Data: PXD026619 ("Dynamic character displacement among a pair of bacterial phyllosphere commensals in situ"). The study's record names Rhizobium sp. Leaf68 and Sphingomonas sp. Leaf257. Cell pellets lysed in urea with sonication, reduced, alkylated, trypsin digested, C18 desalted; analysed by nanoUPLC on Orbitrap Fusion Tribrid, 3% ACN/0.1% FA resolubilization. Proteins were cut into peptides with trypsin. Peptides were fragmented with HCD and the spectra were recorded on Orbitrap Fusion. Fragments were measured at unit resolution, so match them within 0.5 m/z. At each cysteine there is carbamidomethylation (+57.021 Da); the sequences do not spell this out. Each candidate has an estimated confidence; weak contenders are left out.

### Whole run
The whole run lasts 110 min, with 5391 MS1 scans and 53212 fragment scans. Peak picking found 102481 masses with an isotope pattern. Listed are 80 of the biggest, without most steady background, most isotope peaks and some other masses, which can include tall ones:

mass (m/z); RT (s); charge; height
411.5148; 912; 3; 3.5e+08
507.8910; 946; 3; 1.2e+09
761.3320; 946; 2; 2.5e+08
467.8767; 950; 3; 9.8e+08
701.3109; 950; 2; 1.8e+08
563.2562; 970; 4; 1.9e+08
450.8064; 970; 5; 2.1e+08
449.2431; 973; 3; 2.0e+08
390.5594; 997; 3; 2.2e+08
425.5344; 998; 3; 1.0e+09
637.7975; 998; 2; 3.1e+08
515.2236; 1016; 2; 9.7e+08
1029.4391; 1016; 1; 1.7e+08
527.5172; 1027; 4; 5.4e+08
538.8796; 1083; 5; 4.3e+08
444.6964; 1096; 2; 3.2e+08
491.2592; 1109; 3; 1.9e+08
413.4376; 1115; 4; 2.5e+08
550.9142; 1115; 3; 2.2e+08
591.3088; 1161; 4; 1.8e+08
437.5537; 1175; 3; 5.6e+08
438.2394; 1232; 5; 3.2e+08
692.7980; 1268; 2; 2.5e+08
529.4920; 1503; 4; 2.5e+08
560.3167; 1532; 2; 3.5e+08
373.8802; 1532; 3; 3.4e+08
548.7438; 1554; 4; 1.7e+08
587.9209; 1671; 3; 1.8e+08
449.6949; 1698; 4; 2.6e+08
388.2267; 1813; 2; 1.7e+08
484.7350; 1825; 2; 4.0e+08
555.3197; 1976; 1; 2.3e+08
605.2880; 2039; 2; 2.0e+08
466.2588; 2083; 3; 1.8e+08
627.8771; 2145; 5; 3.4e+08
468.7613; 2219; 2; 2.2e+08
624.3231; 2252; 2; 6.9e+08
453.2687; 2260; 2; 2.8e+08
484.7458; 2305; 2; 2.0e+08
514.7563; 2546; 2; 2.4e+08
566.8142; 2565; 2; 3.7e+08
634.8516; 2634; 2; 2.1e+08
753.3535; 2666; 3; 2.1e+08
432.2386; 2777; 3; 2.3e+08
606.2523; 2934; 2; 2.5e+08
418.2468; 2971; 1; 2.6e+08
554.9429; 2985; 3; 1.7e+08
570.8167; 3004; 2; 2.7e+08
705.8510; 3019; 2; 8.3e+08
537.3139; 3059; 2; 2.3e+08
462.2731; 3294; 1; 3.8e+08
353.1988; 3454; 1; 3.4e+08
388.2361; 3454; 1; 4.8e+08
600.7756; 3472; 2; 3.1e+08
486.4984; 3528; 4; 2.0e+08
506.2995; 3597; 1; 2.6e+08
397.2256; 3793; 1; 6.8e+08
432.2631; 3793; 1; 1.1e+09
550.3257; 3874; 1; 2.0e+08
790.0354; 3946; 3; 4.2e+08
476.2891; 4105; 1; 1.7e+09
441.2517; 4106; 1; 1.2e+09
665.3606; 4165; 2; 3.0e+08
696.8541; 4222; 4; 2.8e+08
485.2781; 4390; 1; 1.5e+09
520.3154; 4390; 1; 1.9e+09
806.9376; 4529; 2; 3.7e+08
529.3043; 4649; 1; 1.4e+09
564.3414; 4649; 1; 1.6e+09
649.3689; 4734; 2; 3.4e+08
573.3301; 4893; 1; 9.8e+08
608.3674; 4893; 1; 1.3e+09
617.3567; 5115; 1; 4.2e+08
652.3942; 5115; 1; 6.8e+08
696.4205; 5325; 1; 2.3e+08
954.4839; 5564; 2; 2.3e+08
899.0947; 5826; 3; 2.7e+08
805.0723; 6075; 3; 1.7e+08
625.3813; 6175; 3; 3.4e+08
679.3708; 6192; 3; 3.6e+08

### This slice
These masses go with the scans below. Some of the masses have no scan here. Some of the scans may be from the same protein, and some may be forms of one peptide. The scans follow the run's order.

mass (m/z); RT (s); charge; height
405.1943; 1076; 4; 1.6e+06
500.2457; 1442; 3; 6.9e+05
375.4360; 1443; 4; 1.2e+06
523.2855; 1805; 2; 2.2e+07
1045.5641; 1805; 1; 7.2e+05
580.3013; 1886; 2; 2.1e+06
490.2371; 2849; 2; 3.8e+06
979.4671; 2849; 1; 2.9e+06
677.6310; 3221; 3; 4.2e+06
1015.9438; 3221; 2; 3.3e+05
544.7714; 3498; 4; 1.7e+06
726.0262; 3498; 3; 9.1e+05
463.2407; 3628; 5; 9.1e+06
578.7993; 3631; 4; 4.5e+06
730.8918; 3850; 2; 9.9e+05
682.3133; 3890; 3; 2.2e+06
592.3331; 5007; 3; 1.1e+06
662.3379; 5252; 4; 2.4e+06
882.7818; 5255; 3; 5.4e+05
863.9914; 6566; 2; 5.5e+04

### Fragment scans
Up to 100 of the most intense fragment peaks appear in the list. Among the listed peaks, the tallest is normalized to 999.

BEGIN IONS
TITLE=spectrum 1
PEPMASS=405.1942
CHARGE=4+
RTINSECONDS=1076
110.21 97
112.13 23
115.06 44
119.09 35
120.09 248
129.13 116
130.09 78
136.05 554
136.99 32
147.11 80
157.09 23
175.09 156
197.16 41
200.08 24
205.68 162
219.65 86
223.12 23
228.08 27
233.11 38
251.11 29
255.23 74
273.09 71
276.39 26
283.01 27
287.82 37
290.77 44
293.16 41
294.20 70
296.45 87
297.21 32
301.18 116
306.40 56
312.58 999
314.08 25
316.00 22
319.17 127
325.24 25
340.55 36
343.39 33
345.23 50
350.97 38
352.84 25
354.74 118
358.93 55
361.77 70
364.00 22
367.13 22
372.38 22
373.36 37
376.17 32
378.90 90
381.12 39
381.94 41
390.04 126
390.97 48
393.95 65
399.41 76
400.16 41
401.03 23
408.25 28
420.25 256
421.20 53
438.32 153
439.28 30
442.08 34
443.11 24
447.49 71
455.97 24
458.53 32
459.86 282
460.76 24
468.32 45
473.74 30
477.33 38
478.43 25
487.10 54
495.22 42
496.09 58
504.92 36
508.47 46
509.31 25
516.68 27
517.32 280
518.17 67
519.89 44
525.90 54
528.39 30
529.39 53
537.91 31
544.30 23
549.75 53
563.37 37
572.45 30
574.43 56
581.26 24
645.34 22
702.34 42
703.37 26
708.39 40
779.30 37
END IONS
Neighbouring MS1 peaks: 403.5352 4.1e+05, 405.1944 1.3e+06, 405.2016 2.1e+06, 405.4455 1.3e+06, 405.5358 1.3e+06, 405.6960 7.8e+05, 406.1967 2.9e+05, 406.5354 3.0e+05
Marked peaks:
y_1 +K	147.11
y_2 +F	294.20
y_4 +SY	544.30
y_5 +T	645.34
y_6 +G	702.34
b_2 +HY	301.18
b_3 +H	438.32
b_3++	219.65
b_6++ +AAG	319.17
b_7 +A	708.39
b_7++	354.74
b_8 +A	779.30
b_8++	390.04
y_1-H2O	129.13
y_7++ or b_3-H2O	420.25
imm(H)	110.21
imm(F)	120.09
imm(Y)	136.05
Leading candidate: HYHAAGAAHGTSYFK
Posterior probability: 0.99
Alternatives: none in contention

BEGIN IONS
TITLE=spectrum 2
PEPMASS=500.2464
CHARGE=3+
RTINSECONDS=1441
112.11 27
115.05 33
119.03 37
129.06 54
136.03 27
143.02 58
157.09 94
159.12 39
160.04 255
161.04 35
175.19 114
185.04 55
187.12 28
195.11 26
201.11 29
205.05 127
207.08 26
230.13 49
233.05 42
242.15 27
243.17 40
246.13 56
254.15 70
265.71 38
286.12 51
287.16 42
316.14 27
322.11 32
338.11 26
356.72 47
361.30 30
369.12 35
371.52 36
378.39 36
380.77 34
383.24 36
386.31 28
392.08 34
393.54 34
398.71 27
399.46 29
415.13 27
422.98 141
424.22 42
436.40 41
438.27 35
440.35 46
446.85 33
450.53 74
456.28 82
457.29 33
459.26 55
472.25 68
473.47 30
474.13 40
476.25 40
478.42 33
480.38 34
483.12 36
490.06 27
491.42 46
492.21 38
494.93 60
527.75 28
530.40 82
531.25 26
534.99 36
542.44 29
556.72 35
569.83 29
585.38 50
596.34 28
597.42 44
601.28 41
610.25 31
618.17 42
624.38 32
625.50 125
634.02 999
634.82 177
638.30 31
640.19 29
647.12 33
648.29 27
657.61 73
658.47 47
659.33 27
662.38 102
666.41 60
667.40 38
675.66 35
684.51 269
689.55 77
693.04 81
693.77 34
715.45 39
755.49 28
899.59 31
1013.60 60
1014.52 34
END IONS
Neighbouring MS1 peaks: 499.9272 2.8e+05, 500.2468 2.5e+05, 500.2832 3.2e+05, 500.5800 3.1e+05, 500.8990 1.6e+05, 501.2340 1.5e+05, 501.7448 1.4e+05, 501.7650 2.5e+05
Marked peaks:
y_1 +R	175.19
y_4 +AHF	530.40
y_9	1013.60
y_11++ +PR	634.02
y_11+++	422.98
y_12++ +T	684.51
y_1-H2O	157.09
a_2	205.05
y_4 isotope	531.25
y_9 isotope	1014.52
Leading candidate: MTPRPEGEAAHFR
Posterior probability: 0.99
Alternatives: none in contention

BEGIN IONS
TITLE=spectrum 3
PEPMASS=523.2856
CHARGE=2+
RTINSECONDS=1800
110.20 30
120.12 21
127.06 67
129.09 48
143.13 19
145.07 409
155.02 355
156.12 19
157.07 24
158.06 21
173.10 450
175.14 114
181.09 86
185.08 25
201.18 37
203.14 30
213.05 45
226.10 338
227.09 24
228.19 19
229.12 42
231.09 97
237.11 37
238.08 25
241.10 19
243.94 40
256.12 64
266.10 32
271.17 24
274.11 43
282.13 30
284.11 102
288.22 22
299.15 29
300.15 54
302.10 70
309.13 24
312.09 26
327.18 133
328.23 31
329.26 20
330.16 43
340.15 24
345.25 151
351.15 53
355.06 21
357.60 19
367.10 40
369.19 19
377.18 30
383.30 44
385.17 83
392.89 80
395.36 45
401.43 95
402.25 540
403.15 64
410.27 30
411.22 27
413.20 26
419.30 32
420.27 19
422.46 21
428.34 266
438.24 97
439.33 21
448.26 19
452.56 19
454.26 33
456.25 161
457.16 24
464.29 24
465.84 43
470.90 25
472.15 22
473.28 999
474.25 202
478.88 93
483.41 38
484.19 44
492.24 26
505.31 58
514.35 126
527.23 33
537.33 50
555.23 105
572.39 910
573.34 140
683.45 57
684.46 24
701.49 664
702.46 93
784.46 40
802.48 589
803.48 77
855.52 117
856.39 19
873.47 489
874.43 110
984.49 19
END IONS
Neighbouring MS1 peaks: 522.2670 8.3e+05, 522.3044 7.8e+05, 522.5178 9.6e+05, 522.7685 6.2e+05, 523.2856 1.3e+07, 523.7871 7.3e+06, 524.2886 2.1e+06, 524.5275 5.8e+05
Marked peaks:
y_1 +R	175.14
y_2 +L	288.22
y_4 +GG	402.25
y_5 +A	473.28
y_6 +V	572.39
y_7 +E	701.49
y_8 +T	802.48
y_9 +A	873.47
b_2 +AT	173.10
b_5 +ATE	474.25
b_6 +V	573.34
y_2-NH3	271.17
y_4-NH3	385.17
y_8-H2O	784.46
y_9-H2O	855.52
y_9-H2O++	428.34
y_10-H2O++	478.88
b_2-H2O	155.02
b_3-H2O	226.10
b_4-H2O	327.18
b_6-H2O	555.23
a_2	145.07
y_3 or b_4	345.25
b_5-H2O or y_5-NH3	456.25
precursor-H2O++	514.35
y_4 isotope	403.15
y_7 isotope	702.46
y_8 isotope	803.48
y_9 isotope	874.43
Leading candidate: ATATEVAGGLR
Posterior probability: 0.99
Alternatives: none in contention

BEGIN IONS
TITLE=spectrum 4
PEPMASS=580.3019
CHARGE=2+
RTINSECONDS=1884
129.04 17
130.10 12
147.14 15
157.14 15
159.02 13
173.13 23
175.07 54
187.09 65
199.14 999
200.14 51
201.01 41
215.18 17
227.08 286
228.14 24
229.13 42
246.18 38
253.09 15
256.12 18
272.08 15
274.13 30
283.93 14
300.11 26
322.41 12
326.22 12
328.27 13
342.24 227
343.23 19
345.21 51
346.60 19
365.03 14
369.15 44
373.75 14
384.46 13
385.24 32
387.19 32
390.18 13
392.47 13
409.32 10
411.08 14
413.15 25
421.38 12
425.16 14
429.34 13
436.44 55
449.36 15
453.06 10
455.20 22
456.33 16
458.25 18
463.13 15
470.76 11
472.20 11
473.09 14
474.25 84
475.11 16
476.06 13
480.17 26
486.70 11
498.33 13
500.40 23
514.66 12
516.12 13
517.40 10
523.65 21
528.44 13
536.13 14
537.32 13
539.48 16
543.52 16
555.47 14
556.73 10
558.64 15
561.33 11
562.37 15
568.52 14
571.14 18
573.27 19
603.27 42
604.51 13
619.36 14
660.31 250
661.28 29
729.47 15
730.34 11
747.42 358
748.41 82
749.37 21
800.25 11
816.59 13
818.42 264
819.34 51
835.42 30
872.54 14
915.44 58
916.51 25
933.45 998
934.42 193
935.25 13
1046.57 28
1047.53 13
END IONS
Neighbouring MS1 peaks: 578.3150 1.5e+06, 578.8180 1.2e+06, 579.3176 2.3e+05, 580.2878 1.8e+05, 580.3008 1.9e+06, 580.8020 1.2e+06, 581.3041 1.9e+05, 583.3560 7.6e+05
Marked peaks:
y_1 +R	175.07
y_2 +A	246.18
y_3 +V	345.21
y_4 +E	474.25
y_5 +E	603.27
y_6 +G	660.31
y_7 +S	747.42
y_8 +A	818.42
y_9 +D	933.45
y_10 +I	1046.57
y_10++	523.65
b_2 +LI	227.08
b_3 +D	342.24
b_4 +A	413.15
b_5 +S	500.40
y_2-NH3	229.13
y_9-H2O	915.44
a_2	199.14
a_4	385.24
y_4 isotope	475.11
y_6 isotope	661.28
y_7 isotope	748.41
y_8 isotope	819.34
y_9-H2O isotope	916.51
y_9 isotope	934.42
y_10 isotope	1047.53
Leading candidate: LIDASGEEVAR
Posterior probability: 0.99
Alternatives: none in contention

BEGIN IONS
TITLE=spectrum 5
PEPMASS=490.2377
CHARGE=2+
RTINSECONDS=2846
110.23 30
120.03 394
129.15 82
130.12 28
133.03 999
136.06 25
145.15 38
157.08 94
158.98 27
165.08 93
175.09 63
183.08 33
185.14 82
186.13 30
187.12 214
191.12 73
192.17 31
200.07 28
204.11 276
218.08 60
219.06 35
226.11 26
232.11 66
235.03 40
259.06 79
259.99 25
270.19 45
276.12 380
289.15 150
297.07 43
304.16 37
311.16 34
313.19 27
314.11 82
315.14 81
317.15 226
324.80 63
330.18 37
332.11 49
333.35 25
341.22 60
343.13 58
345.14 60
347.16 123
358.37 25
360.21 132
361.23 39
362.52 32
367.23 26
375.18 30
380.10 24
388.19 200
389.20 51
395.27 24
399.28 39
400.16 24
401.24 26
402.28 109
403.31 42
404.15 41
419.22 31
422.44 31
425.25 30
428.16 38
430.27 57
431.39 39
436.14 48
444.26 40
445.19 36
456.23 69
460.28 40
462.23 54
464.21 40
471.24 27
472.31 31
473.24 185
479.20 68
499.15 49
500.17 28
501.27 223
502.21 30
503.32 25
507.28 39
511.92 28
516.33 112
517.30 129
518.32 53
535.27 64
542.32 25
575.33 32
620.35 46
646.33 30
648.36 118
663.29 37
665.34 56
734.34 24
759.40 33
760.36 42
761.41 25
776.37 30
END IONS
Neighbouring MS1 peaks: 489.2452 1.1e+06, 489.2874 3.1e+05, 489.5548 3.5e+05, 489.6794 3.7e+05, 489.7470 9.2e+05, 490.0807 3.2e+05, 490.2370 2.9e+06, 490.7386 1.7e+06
Marked peaks:
y_1 +N	133.03
y_2 +A	204.11
y_3 +Q	332.11
y_4 +F	479.20
b_2 +IA	185.14
b_3 +C	345.14
b_4 +G	402.28
b_5 +V	501.27
b_6 +F	648.36
b_7 +Q	776.37
y_2-NH3	187.12
y_3-H2O	314.11
y_4-NH3	462.23
b_7-NH3	759.40
a_2	157.08
a_3	317.15
a_5	473.24
imm(F)	120.03
b_5 isotope	502.21
Leading candidate: IACGVFQAN
Posterior probability: 0.99
Alternatives: none in contention

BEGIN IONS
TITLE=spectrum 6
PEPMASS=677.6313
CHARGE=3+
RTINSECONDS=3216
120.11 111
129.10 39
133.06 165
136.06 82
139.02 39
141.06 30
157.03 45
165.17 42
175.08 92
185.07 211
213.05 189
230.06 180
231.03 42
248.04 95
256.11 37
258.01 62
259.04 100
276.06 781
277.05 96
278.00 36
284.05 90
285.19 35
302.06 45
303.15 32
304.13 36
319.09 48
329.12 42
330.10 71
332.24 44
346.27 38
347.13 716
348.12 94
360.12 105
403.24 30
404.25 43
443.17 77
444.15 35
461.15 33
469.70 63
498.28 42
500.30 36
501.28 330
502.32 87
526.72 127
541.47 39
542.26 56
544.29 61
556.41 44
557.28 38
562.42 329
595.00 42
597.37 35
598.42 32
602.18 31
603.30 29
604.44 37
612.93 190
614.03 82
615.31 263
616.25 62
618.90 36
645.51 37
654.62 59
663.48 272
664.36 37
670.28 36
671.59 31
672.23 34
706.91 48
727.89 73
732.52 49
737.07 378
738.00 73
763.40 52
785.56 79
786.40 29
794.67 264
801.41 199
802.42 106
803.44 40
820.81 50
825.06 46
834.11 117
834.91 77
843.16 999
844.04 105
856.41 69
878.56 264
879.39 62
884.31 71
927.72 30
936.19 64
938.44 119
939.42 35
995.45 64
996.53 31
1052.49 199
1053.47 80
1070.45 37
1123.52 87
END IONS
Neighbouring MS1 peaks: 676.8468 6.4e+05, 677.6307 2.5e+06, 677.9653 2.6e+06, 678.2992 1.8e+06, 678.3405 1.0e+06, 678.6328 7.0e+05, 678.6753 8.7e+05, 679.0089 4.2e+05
Marked peaks:
y_1 +R	175.08
y_3 +TQ	404.25
y_4 +P	501.28
y_5 +N	615.31
y_6 +W	801.41
y_7 +H	938.44
y_8 +G	995.45
y_9 +G	1052.49
y_9++	526.72
y_10 +A	1123.52
y_10++	562.42
y_11++ +T	612.93
y_12++ +T	663.48
y_13++ +F	737.07
y_14++ +D	794.67
y_15++ +P	843.16
y_16++ +A	878.56
b_2 +CD	276.06
b_3 +A	347.13
y_15-H2O++	834.11
b_2-H2O	258.01
b_3-H2O	329.12
a_1	133.06
a_2	248.04
a_3	319.09
imm(F)	120.11
y_4 isotope	502.32
y_5 isotope	616.25
y_6 isotope	802.42
y_7 isotope	939.42
y_8 isotope	996.53
y_9 isotope	1053.47
Leading candidate: CDAPDFTTAGGHWNPTQR
Posterior probability: 0.99
Alternatives: none in contention

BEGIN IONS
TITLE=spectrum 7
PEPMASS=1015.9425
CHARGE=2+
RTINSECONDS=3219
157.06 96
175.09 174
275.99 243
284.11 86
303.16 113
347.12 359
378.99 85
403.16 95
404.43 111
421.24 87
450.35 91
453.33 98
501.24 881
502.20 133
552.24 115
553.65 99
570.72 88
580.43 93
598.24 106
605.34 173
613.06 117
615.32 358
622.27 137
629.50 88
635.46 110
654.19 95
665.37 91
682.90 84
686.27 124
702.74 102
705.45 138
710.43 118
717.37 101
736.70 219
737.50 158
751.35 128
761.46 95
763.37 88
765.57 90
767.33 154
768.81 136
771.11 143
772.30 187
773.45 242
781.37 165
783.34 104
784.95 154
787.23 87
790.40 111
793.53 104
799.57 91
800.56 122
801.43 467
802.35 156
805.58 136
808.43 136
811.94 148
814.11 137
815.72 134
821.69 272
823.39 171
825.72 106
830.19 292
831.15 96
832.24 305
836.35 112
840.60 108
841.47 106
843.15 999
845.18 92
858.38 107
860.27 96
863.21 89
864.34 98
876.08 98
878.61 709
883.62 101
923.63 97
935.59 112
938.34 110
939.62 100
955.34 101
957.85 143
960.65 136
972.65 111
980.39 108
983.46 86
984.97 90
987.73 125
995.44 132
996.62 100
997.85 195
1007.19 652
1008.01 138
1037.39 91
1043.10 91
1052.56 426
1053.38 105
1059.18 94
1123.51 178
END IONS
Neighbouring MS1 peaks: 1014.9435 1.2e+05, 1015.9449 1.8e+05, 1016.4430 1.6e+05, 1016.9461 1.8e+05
Same neutral mass as scan 6, in a different charge state and at about the same time. Recurring here: that scan's y_4, y_5, y_6, y_8, y_9, y_10, y_15++ and y_16++.
Marked peaks:
y_1 +R	175.09
y_2 +Q	303.16
y_4 +PT	501.24
y_5 +N	615.32
y_6 +W	801.43
y_8 +GH	995.44
y_9 +G	1052.56
y_10 +A	1123.51
y_15++	843.15
y_16++ +A	878.61
b_2 +CD	275.99
b_3 +A	347.12
y_1-H2O	157.06
y_5-NH3	598.24
y_6-H2O	783.34
precursor-H2O++	1007.19
y_4 isotope	502.20
y_6 isotope	802.35
y_8 isotope	996.62
y_9 isotope	1053.38
Leading candidate: CDAPDFTTAGGHWNPTQR
Posterior probability: 0.99
Alternatives: none in contention

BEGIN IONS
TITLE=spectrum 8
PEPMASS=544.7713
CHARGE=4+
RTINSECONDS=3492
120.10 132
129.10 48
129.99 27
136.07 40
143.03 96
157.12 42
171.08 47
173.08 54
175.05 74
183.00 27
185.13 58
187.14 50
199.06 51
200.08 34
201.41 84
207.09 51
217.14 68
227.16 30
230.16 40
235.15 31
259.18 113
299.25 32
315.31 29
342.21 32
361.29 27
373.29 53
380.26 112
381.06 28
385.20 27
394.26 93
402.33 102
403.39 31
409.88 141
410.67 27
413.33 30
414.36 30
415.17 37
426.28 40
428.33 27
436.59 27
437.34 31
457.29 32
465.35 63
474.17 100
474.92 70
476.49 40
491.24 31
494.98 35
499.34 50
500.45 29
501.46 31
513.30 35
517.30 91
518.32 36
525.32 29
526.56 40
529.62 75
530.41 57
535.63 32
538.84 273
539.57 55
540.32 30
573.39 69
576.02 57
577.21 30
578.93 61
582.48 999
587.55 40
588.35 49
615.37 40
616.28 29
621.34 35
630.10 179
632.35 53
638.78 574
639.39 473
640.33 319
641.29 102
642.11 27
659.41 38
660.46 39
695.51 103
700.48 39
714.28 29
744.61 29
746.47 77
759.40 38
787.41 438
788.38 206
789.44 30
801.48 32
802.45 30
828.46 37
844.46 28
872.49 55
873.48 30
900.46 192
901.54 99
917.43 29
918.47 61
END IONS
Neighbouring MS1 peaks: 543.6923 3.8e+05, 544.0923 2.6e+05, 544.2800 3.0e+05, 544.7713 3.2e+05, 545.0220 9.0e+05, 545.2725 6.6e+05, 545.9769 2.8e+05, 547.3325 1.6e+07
Marked peaks:
y_1 +R	175.05
y_3 +RA	402.33
y_4 +D	517.30
y_4++	259.18
y_5 +D	632.35
y_7++ +SV	409.88
y_8++ +E	474.17
y_9++ +E	538.84
y_10++ +S	582.48
y_11++ +L	638.78
y_12++ +I	695.51
b_2 +AA	143.03
b_3 +R	299.25
b_5 +PE	525.32
b_7 +DF	787.41
b_7++	394.26
b_8 +I	900.46
imm(F)	120.10
y_3 isotope	403.39
y_4 isotope	518.32
b_7 isotope	788.38
b_8 isotope	901.54
Leading candidate: AARPEDFILSEESVDDRAR
Posterior probability: 0.99
Alternatives: none in contention

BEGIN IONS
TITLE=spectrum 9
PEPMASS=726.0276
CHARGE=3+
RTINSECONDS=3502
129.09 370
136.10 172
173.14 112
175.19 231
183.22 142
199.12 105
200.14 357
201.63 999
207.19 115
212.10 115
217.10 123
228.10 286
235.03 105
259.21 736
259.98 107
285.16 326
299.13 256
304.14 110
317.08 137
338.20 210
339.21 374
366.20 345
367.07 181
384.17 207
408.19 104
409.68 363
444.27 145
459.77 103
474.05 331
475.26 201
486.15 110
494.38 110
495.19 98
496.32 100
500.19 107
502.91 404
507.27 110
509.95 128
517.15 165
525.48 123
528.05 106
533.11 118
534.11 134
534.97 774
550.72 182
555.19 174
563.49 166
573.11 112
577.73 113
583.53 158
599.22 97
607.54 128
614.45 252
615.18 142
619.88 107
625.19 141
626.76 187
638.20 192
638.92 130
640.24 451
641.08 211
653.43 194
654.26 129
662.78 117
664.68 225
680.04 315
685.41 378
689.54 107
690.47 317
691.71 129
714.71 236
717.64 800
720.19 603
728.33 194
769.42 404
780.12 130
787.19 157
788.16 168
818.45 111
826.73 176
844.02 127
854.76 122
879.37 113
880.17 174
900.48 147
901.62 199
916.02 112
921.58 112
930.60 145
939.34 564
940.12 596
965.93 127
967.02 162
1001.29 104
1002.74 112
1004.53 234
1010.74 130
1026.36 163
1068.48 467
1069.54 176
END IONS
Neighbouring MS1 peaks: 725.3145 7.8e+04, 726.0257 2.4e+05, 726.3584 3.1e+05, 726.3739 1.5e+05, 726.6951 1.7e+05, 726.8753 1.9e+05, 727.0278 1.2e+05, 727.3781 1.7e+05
Same neutral mass as scan 8, in a different charge state and at about the same time. Shared peaks include that scan's b_3, b_8, y_1, y_4, y_4++, y_7++ and y_11++.
Marked peaks:
y_1 +R	175.19
y_3++ +RA	201.63
y_4 +D	517.15
y_4++	259.21
y_6++ +VD	366.20
y_7 +S	818.45
y_7++	409.68
y_11++	638.92
y_14++ +DFI	826.73
y_16++ +PE	939.34
b_3 +AAR	299.13
b_6 +PED	640.24
b_8 +FI	900.48
b_10++ +LS	550.72
b_12++ +EE	680.04
b_17++	965.93
y_2-H2O	228.10
b_9++ or b_5-H2O	507.27
precursor-H2O+++	720.19
b_6 isotope	641.08
Leading candidate: AARPEDFILSEESVDDRAR
Posterior probability: 0.99
Alternatives: none in contention

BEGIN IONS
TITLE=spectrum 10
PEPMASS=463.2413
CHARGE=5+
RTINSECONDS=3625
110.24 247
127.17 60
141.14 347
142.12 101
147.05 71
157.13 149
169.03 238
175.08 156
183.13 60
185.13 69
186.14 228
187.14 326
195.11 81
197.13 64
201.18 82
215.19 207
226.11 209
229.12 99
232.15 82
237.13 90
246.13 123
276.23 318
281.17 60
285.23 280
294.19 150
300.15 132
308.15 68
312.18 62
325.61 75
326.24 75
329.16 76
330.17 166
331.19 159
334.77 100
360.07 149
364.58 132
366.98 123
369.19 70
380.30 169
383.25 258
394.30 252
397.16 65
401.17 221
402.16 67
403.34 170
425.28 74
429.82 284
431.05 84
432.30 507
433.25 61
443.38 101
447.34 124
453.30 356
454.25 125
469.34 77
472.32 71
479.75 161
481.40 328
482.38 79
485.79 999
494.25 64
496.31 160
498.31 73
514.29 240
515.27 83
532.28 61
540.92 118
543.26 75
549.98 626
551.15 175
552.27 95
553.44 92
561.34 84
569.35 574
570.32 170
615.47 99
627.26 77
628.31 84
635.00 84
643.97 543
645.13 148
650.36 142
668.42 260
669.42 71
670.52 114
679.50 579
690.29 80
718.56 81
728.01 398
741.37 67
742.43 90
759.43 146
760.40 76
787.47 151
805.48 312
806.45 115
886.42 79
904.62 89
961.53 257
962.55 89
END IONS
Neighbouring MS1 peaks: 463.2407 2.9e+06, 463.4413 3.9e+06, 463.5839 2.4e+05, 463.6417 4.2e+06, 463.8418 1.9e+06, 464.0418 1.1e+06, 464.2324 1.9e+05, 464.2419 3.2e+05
Marked peaks:
y_1 +R	175.08
y_2 +G	232.15
y_3 +V	331.19
y_4 +T	432.30
y_5 +H	569.35
y_5++	285.23
y_6 +V	668.42
y_6++	334.77
y_7 +H	805.48
y_8 +V	904.62
y_9 +G	961.53
y_9++	481.40
y_10++ +H	549.98
y_11++ +M	615.47
y_12++ +G	643.97
y_13++ +A	679.50
y_14++ +P	728.01
y_14+++	485.79
b_2 +IT	215.19
b_4 +LD	443.38
b_5 +A	514.29
b_7 +MN	759.43
y_1-H2O	157.13
y_6-H2O	650.36
y_7-H2O	787.47
b_2-H2O	197.13
b_4-H2O	425.28
b_5-H2O	496.31
b_6-H2O	627.26
b_7-H2O	741.37
a_2	187.14
imm(H)	110.24
y_4 isotope	433.25
b_5 isotope	515.27
y_5 isotope	570.32
y_6 isotope	669.42
b_7 isotope	760.40
y_7 isotope	806.45
y_9 isotope	962.55
Leading candidate: ITLDAMNVPAGMHGVHVHTVGR
Posterior probability: 0.99
Alternatives: none in contention

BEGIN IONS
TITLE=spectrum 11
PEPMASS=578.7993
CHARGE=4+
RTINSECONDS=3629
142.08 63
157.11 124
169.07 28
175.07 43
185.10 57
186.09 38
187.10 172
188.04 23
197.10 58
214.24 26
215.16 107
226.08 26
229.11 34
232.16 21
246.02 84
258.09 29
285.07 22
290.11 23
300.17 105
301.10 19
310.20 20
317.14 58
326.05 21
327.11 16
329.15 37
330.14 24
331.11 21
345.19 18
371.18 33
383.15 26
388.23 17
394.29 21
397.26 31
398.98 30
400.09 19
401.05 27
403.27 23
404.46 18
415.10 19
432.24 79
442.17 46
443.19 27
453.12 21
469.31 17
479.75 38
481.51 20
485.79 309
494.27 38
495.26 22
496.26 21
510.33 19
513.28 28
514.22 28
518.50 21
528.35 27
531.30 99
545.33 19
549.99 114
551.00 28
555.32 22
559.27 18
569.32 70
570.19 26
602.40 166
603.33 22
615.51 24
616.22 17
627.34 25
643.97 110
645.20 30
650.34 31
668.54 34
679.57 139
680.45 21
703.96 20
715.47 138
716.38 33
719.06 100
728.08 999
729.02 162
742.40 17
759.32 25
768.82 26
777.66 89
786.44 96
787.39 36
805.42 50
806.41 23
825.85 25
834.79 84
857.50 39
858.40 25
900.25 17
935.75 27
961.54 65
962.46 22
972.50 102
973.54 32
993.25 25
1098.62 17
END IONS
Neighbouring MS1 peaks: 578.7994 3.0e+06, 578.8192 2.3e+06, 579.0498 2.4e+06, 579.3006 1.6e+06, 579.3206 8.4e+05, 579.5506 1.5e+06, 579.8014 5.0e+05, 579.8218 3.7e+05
Same neutral mass as scan 10, at another charge and at about the same time. The peaks in common include scan 10's y_7, y_9, y_10++, y_11++, y_12++, y_13++, y_14++ and y_14+++.
Marked peaks:
y_1 +R	175.07
y_2 +G	232.16
y_4 +TV	432.24
y_5 +H	569.32
y_6 +V	668.54
y_7 +H	805.42
y_9 +GV	961.54
y_10++ +H	549.99
y_11++ +M	615.51
y_12++ +G	643.97
y_13++ +A	679.57
y_14++ +P	728.08
y_14+++	485.79
y_15++ +V	777.66
y_16++ +N	834.79
b_2 +IT	215.16
b_7	759.32
y_1-H2O	157.11
y_6-H2O	650.34
y_14-H2O++	719.06
b_2-H2O	197.10
b_6-H2O	627.34
a_2	187.10
a_3	300.17
y_5 isotope	570.19
y_7 isotope	806.41
y_9 isotope	962.46
Leading candidate: ITLDAMNVPAGMHGVHVHTVGR
Posterior probability: 0.99
Alternatives: none in contention

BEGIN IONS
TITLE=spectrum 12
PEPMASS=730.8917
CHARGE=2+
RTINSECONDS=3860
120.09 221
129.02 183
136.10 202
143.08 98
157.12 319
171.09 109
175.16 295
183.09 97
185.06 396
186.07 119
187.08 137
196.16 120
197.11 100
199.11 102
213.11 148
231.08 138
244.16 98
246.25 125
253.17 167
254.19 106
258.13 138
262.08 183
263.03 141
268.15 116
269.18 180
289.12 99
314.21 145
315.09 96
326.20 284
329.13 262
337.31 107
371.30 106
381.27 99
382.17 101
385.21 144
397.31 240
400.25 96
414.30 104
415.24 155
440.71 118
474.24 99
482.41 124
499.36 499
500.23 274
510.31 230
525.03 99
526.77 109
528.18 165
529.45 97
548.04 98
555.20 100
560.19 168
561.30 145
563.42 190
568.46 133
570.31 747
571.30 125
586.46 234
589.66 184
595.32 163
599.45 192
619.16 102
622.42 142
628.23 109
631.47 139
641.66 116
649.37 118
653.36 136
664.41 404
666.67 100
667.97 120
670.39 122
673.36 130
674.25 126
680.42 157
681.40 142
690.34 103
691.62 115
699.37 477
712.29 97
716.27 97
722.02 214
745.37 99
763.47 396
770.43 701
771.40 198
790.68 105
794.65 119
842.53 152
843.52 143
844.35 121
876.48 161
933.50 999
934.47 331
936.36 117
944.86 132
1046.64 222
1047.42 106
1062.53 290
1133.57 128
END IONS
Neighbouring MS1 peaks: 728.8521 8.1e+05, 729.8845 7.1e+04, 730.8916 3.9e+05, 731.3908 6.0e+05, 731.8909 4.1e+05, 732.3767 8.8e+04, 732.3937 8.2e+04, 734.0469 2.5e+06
Marked peaks:
y_1 +R	175.16
y_2 +N	289.12
y_4 +PI	499.36
y_5 +A	570.31
y_6 +E	699.37
y_7 +A	770.43
y_8 +Y	933.50
y_9 +L	1046.64
b_2 +AL	185.06
b_3 +E	314.21
b_4 +T	415.24
y_3-NH3	385.21
b_4-H2O	397.31
b_5-H2O	510.31
b_6-H2O	673.36
a_2	157.12
precursor-H2O++	722.02
imm(Y)	136.10
y_5 isotope	571.30
y_7 isotope	771.40
y_8 isotope	934.47
Leading candidate: ALETLYAEAPINR
Posterior probability: 0.99
Alternatives: none in contention

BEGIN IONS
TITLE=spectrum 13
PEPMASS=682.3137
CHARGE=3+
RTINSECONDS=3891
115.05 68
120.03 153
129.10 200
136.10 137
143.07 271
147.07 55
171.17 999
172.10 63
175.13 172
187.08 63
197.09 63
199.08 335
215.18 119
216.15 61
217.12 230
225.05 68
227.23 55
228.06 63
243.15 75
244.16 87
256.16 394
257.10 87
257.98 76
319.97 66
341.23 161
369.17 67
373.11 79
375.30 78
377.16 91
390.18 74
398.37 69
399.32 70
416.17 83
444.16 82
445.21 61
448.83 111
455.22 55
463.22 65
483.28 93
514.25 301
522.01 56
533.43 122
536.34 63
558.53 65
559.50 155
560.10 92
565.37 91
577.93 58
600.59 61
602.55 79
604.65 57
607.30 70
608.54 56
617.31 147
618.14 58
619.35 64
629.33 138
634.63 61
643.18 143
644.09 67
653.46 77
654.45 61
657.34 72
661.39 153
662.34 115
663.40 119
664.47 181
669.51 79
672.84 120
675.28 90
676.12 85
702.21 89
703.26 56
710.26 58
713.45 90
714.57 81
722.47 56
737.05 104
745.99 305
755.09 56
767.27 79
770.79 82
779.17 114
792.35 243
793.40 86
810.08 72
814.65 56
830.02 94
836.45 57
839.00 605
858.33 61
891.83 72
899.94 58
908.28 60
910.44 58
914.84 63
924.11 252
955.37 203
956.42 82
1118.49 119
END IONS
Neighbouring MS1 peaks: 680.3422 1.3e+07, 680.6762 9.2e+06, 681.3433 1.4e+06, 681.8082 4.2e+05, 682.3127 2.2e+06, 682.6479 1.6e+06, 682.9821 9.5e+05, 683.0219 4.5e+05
Marked peaks:
y_1 +R	175.13
y_3 +SD	377.16
y_4 +H	514.25
y_5 +D	629.33
y_6 +Y	792.35
y_7 +Y	955.37
y_8 +Y	1118.49
y_9++ +D	617.31
y_11++ +GL	702.21
y_12++ +S	745.99
y_14++ +GE	839.00
y_16++ +GI	924.11
b_2 +VV	199.08
b_3 +G	256.16
b_4 +I	369.17
y_14-H2O++	830.02
a_2	171.17
a_4	341.23
imm(Y)	136.10
y_6 isotope	793.40
y_7 isotope	956.42
Leading candidate: VVGIGESGLDYYYDHSDR
Posterior probability: 0.99
Alternatives: none in contention

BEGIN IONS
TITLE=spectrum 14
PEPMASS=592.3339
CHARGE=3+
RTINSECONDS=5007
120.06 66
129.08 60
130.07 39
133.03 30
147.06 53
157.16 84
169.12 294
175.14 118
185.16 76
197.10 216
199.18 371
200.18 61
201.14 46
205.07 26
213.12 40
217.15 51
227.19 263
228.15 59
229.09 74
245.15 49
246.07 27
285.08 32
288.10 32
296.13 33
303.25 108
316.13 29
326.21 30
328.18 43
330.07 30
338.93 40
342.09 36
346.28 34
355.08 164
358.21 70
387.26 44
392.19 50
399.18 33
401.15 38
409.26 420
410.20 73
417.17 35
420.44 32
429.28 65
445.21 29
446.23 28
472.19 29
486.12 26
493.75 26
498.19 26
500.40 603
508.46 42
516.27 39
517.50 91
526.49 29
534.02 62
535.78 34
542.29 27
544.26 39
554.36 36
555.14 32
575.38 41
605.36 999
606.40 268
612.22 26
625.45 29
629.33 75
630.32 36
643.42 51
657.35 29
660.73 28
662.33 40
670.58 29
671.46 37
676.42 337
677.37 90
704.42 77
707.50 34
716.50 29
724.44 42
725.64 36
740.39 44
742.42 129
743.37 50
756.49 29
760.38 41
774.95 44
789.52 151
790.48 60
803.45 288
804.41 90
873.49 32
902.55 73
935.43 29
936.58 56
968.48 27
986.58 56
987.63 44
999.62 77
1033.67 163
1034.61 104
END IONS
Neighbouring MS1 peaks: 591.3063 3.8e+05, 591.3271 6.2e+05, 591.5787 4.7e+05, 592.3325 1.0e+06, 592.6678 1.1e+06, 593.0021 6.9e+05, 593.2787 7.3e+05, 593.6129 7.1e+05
Marked peaks:
y_1 +R	175.14
y_3 +PH	409.26
y_5 +PV	605.36
y_5++	303.25
y_6 +A	676.42
y_7 +L	789.52
y_8 +F	936.58
y_9 +P	1033.67
y_9++	517.50
y_14++	774.95
b_2 +LL	227.19
b_3 +V	326.21
b_6 +ETD	671.46
b_7 +A	742.42
b_9 +PF	986.58
y_1-H2O	157.16
b_7-H2O	724.44
a_2	199.18
imm(F)	120.06
y_3 isotope	410.20
y_5 isotope	606.40
y_6 isotope	677.37
b_7 isotope	743.37
y_7 isotope	790.48
b_9 isotope	987.63
y_9 isotope	1034.61
Leading candidate: LLVETDAPFLAPVPHR
Posterior probability: 0.99
Alternatives: none in contention

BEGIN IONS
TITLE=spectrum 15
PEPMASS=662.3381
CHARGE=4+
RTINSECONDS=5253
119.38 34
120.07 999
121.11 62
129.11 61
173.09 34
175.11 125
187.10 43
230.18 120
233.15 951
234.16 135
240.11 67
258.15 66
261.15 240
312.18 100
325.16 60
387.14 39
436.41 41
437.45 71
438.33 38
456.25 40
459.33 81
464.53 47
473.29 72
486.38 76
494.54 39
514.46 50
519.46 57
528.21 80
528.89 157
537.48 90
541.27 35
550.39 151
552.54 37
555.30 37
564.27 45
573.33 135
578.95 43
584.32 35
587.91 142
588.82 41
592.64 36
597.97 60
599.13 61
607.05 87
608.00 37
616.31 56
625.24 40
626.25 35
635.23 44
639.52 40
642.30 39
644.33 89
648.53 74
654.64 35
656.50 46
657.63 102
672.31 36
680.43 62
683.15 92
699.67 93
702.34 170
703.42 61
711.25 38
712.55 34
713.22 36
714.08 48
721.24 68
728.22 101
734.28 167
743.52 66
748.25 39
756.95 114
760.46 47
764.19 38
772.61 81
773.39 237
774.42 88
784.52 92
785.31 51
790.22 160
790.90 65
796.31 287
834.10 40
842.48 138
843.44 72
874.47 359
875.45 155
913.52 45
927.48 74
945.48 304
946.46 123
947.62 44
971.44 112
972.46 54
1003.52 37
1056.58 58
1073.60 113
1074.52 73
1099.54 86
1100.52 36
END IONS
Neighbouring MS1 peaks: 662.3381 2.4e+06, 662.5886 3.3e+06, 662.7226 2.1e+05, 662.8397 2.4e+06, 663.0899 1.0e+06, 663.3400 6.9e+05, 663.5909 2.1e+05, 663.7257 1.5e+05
Marked peaks:
y_1 +R	175.11
y_2 +H	312.18
y_3 +F	459.33
y_3++	230.18
y_4 +N	573.33
y_5 +E	702.34
y_6 +A	773.39
y_7 +T	874.47
y_8 +A	945.48
y_9 +Q	1073.60
y_9++	537.48
y_10++ +T	587.91
y_19+++	734.28
y_21+++ +AD	796.31
b_2 +FL	261.15
b_9	1003.52
b_11++ +VE	616.31
b_12++ +Q	680.43
y_4-H2O	555.30
y_8-H2O	927.48
b_15-H2O++	842.48
a_2	233.15
y_11++ or y_17+++	644.33
y_20+++ or y_13++	772.61
imm(F)	120.07
y_5 isotope	703.42
y_6 isotope	774.42
y_7 isotope	875.45
y_8 isotope	946.46
y_9 isotope	1074.52
Leading candidate: FLADLRGETVEQLTQATAENFHR
Posterior probability: 0.99
Alternatives: none in contention

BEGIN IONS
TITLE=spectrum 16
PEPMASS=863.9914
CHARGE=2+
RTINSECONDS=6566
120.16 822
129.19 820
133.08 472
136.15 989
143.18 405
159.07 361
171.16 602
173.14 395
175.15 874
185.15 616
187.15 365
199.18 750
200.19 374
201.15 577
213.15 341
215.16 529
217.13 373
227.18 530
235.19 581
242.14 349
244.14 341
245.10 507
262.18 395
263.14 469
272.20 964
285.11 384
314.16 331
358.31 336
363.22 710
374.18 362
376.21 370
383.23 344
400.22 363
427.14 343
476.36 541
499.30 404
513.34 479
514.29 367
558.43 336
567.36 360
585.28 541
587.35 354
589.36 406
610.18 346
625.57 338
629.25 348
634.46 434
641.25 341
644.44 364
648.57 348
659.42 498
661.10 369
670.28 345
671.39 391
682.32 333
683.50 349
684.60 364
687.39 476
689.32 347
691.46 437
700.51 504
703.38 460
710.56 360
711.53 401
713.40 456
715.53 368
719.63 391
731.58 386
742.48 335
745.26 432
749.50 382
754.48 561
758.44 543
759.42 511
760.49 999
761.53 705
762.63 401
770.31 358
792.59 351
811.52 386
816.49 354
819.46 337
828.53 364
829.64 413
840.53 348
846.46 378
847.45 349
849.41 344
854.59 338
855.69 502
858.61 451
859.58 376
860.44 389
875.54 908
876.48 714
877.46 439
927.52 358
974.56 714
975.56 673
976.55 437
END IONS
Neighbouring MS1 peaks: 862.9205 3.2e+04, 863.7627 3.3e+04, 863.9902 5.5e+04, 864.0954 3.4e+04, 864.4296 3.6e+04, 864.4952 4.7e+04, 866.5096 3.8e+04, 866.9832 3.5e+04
Marked peaks: none made
Leading candidate: none found

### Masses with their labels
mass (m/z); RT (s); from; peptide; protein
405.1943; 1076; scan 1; HYHAAGAAHGTSYFK; PaaI family thioesterase (A0A7Y7UR87)
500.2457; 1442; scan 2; MTPRPEGEAAHFR; PaaI family thioesterase (A0A7Y7UR87)
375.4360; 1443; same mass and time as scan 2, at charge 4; MTPRPEGEAAHFR; PaaI family thioesterase (A0A7Y7UR87)
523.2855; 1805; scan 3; ATATEVAGGLR; a variant or close relative of Superoxide dismutase family protein (A0ABU5LQA2)
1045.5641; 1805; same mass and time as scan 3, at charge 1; ATATEVAGGLR; a variant or close relative of Superoxide dismutase family protein (A0ABU5LQA2)
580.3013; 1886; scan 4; LIDASGEEVAR; a variant or close relative of PaaI family thioesterase (A0A7Y7UR87)
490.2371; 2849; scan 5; IACGVFQAN; Superoxide dismutase family protein (A0ABU5LQA2)
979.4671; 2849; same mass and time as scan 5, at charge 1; IACGVFQAN; Superoxide dismutase family protein (A0ABU5LQA2)
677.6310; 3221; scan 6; CDAPDFTTAGGHWNPTQR; Superoxide dismutase family protein (A0ABU5LQA2)
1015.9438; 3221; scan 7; CDAPDFTTAGGHWNPTQR; Superoxide dismutase family protein (A0ABU5LQA2)
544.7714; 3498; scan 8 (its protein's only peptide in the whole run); AARPEDFILSEESVDDRAR; 3'(2'),5-bisphosphonucleoside 3'(2')-phosphohydrolase (A0A147IJ94) (rests on one peptide)
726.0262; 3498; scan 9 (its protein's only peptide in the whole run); AARPEDFILSEESVDDRAR; 3'(2'),5-bisphosphonucleoside 3'(2')-phosphohydrolase (A0A147IJ94) (rests on one peptide)
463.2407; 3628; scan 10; ITLDAMNVPAGMHGVHVHTVGR; Superoxide dismutase family protein (A0ABU5LQA2)
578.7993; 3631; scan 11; ITLDAMNVPAGMHGVHVHTVGR; Superoxide dismutase family protein (A0ABU5LQA2)
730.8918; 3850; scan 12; ALETLYAEAPINR; PaaI family thioesterase (A0A7Y7UR87)
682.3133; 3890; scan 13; VVGIGESGLDYYYDHSDR; TatD family hydrolase (A0ABU5LKZ5)
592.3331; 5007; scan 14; LLVETDAPFLAPVPHR; TatD family hydrolase (A0ABU5LKZ5)
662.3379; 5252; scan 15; FLADLRGETVEQLTQATAENFHR; TatD family hydrolase (A0ABU5LKZ5)
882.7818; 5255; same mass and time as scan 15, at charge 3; FLADLRGETVEQLTQATAENFHR; TatD family hydrolase (A0ABU5LKZ5)
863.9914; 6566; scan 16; unknown; -

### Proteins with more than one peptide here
- Scans 1, 2, 4 and 12: 4 peptides of PaaI family thioesterase (HKX05_11490, A0A7Y7UR87, Sphingomonas sanguinis) or of its close relatives.
- Scans 3, 5, 6, 7, 10 and 11: 4 peptides of Superoxide dismutase family protein (N4G62_07735, A0ABU5LQA2, Sphingomonas sanguinis) or of its close relatives.
- Scans 13, 14 and 15: 3 peptides of TatD family hydrolase (N4G62_01010, A0ABU5LKZ5, Sphingomonas sanguinis). These scans cover residues 87-104, 199-214 and 229-251 of its 258 residues.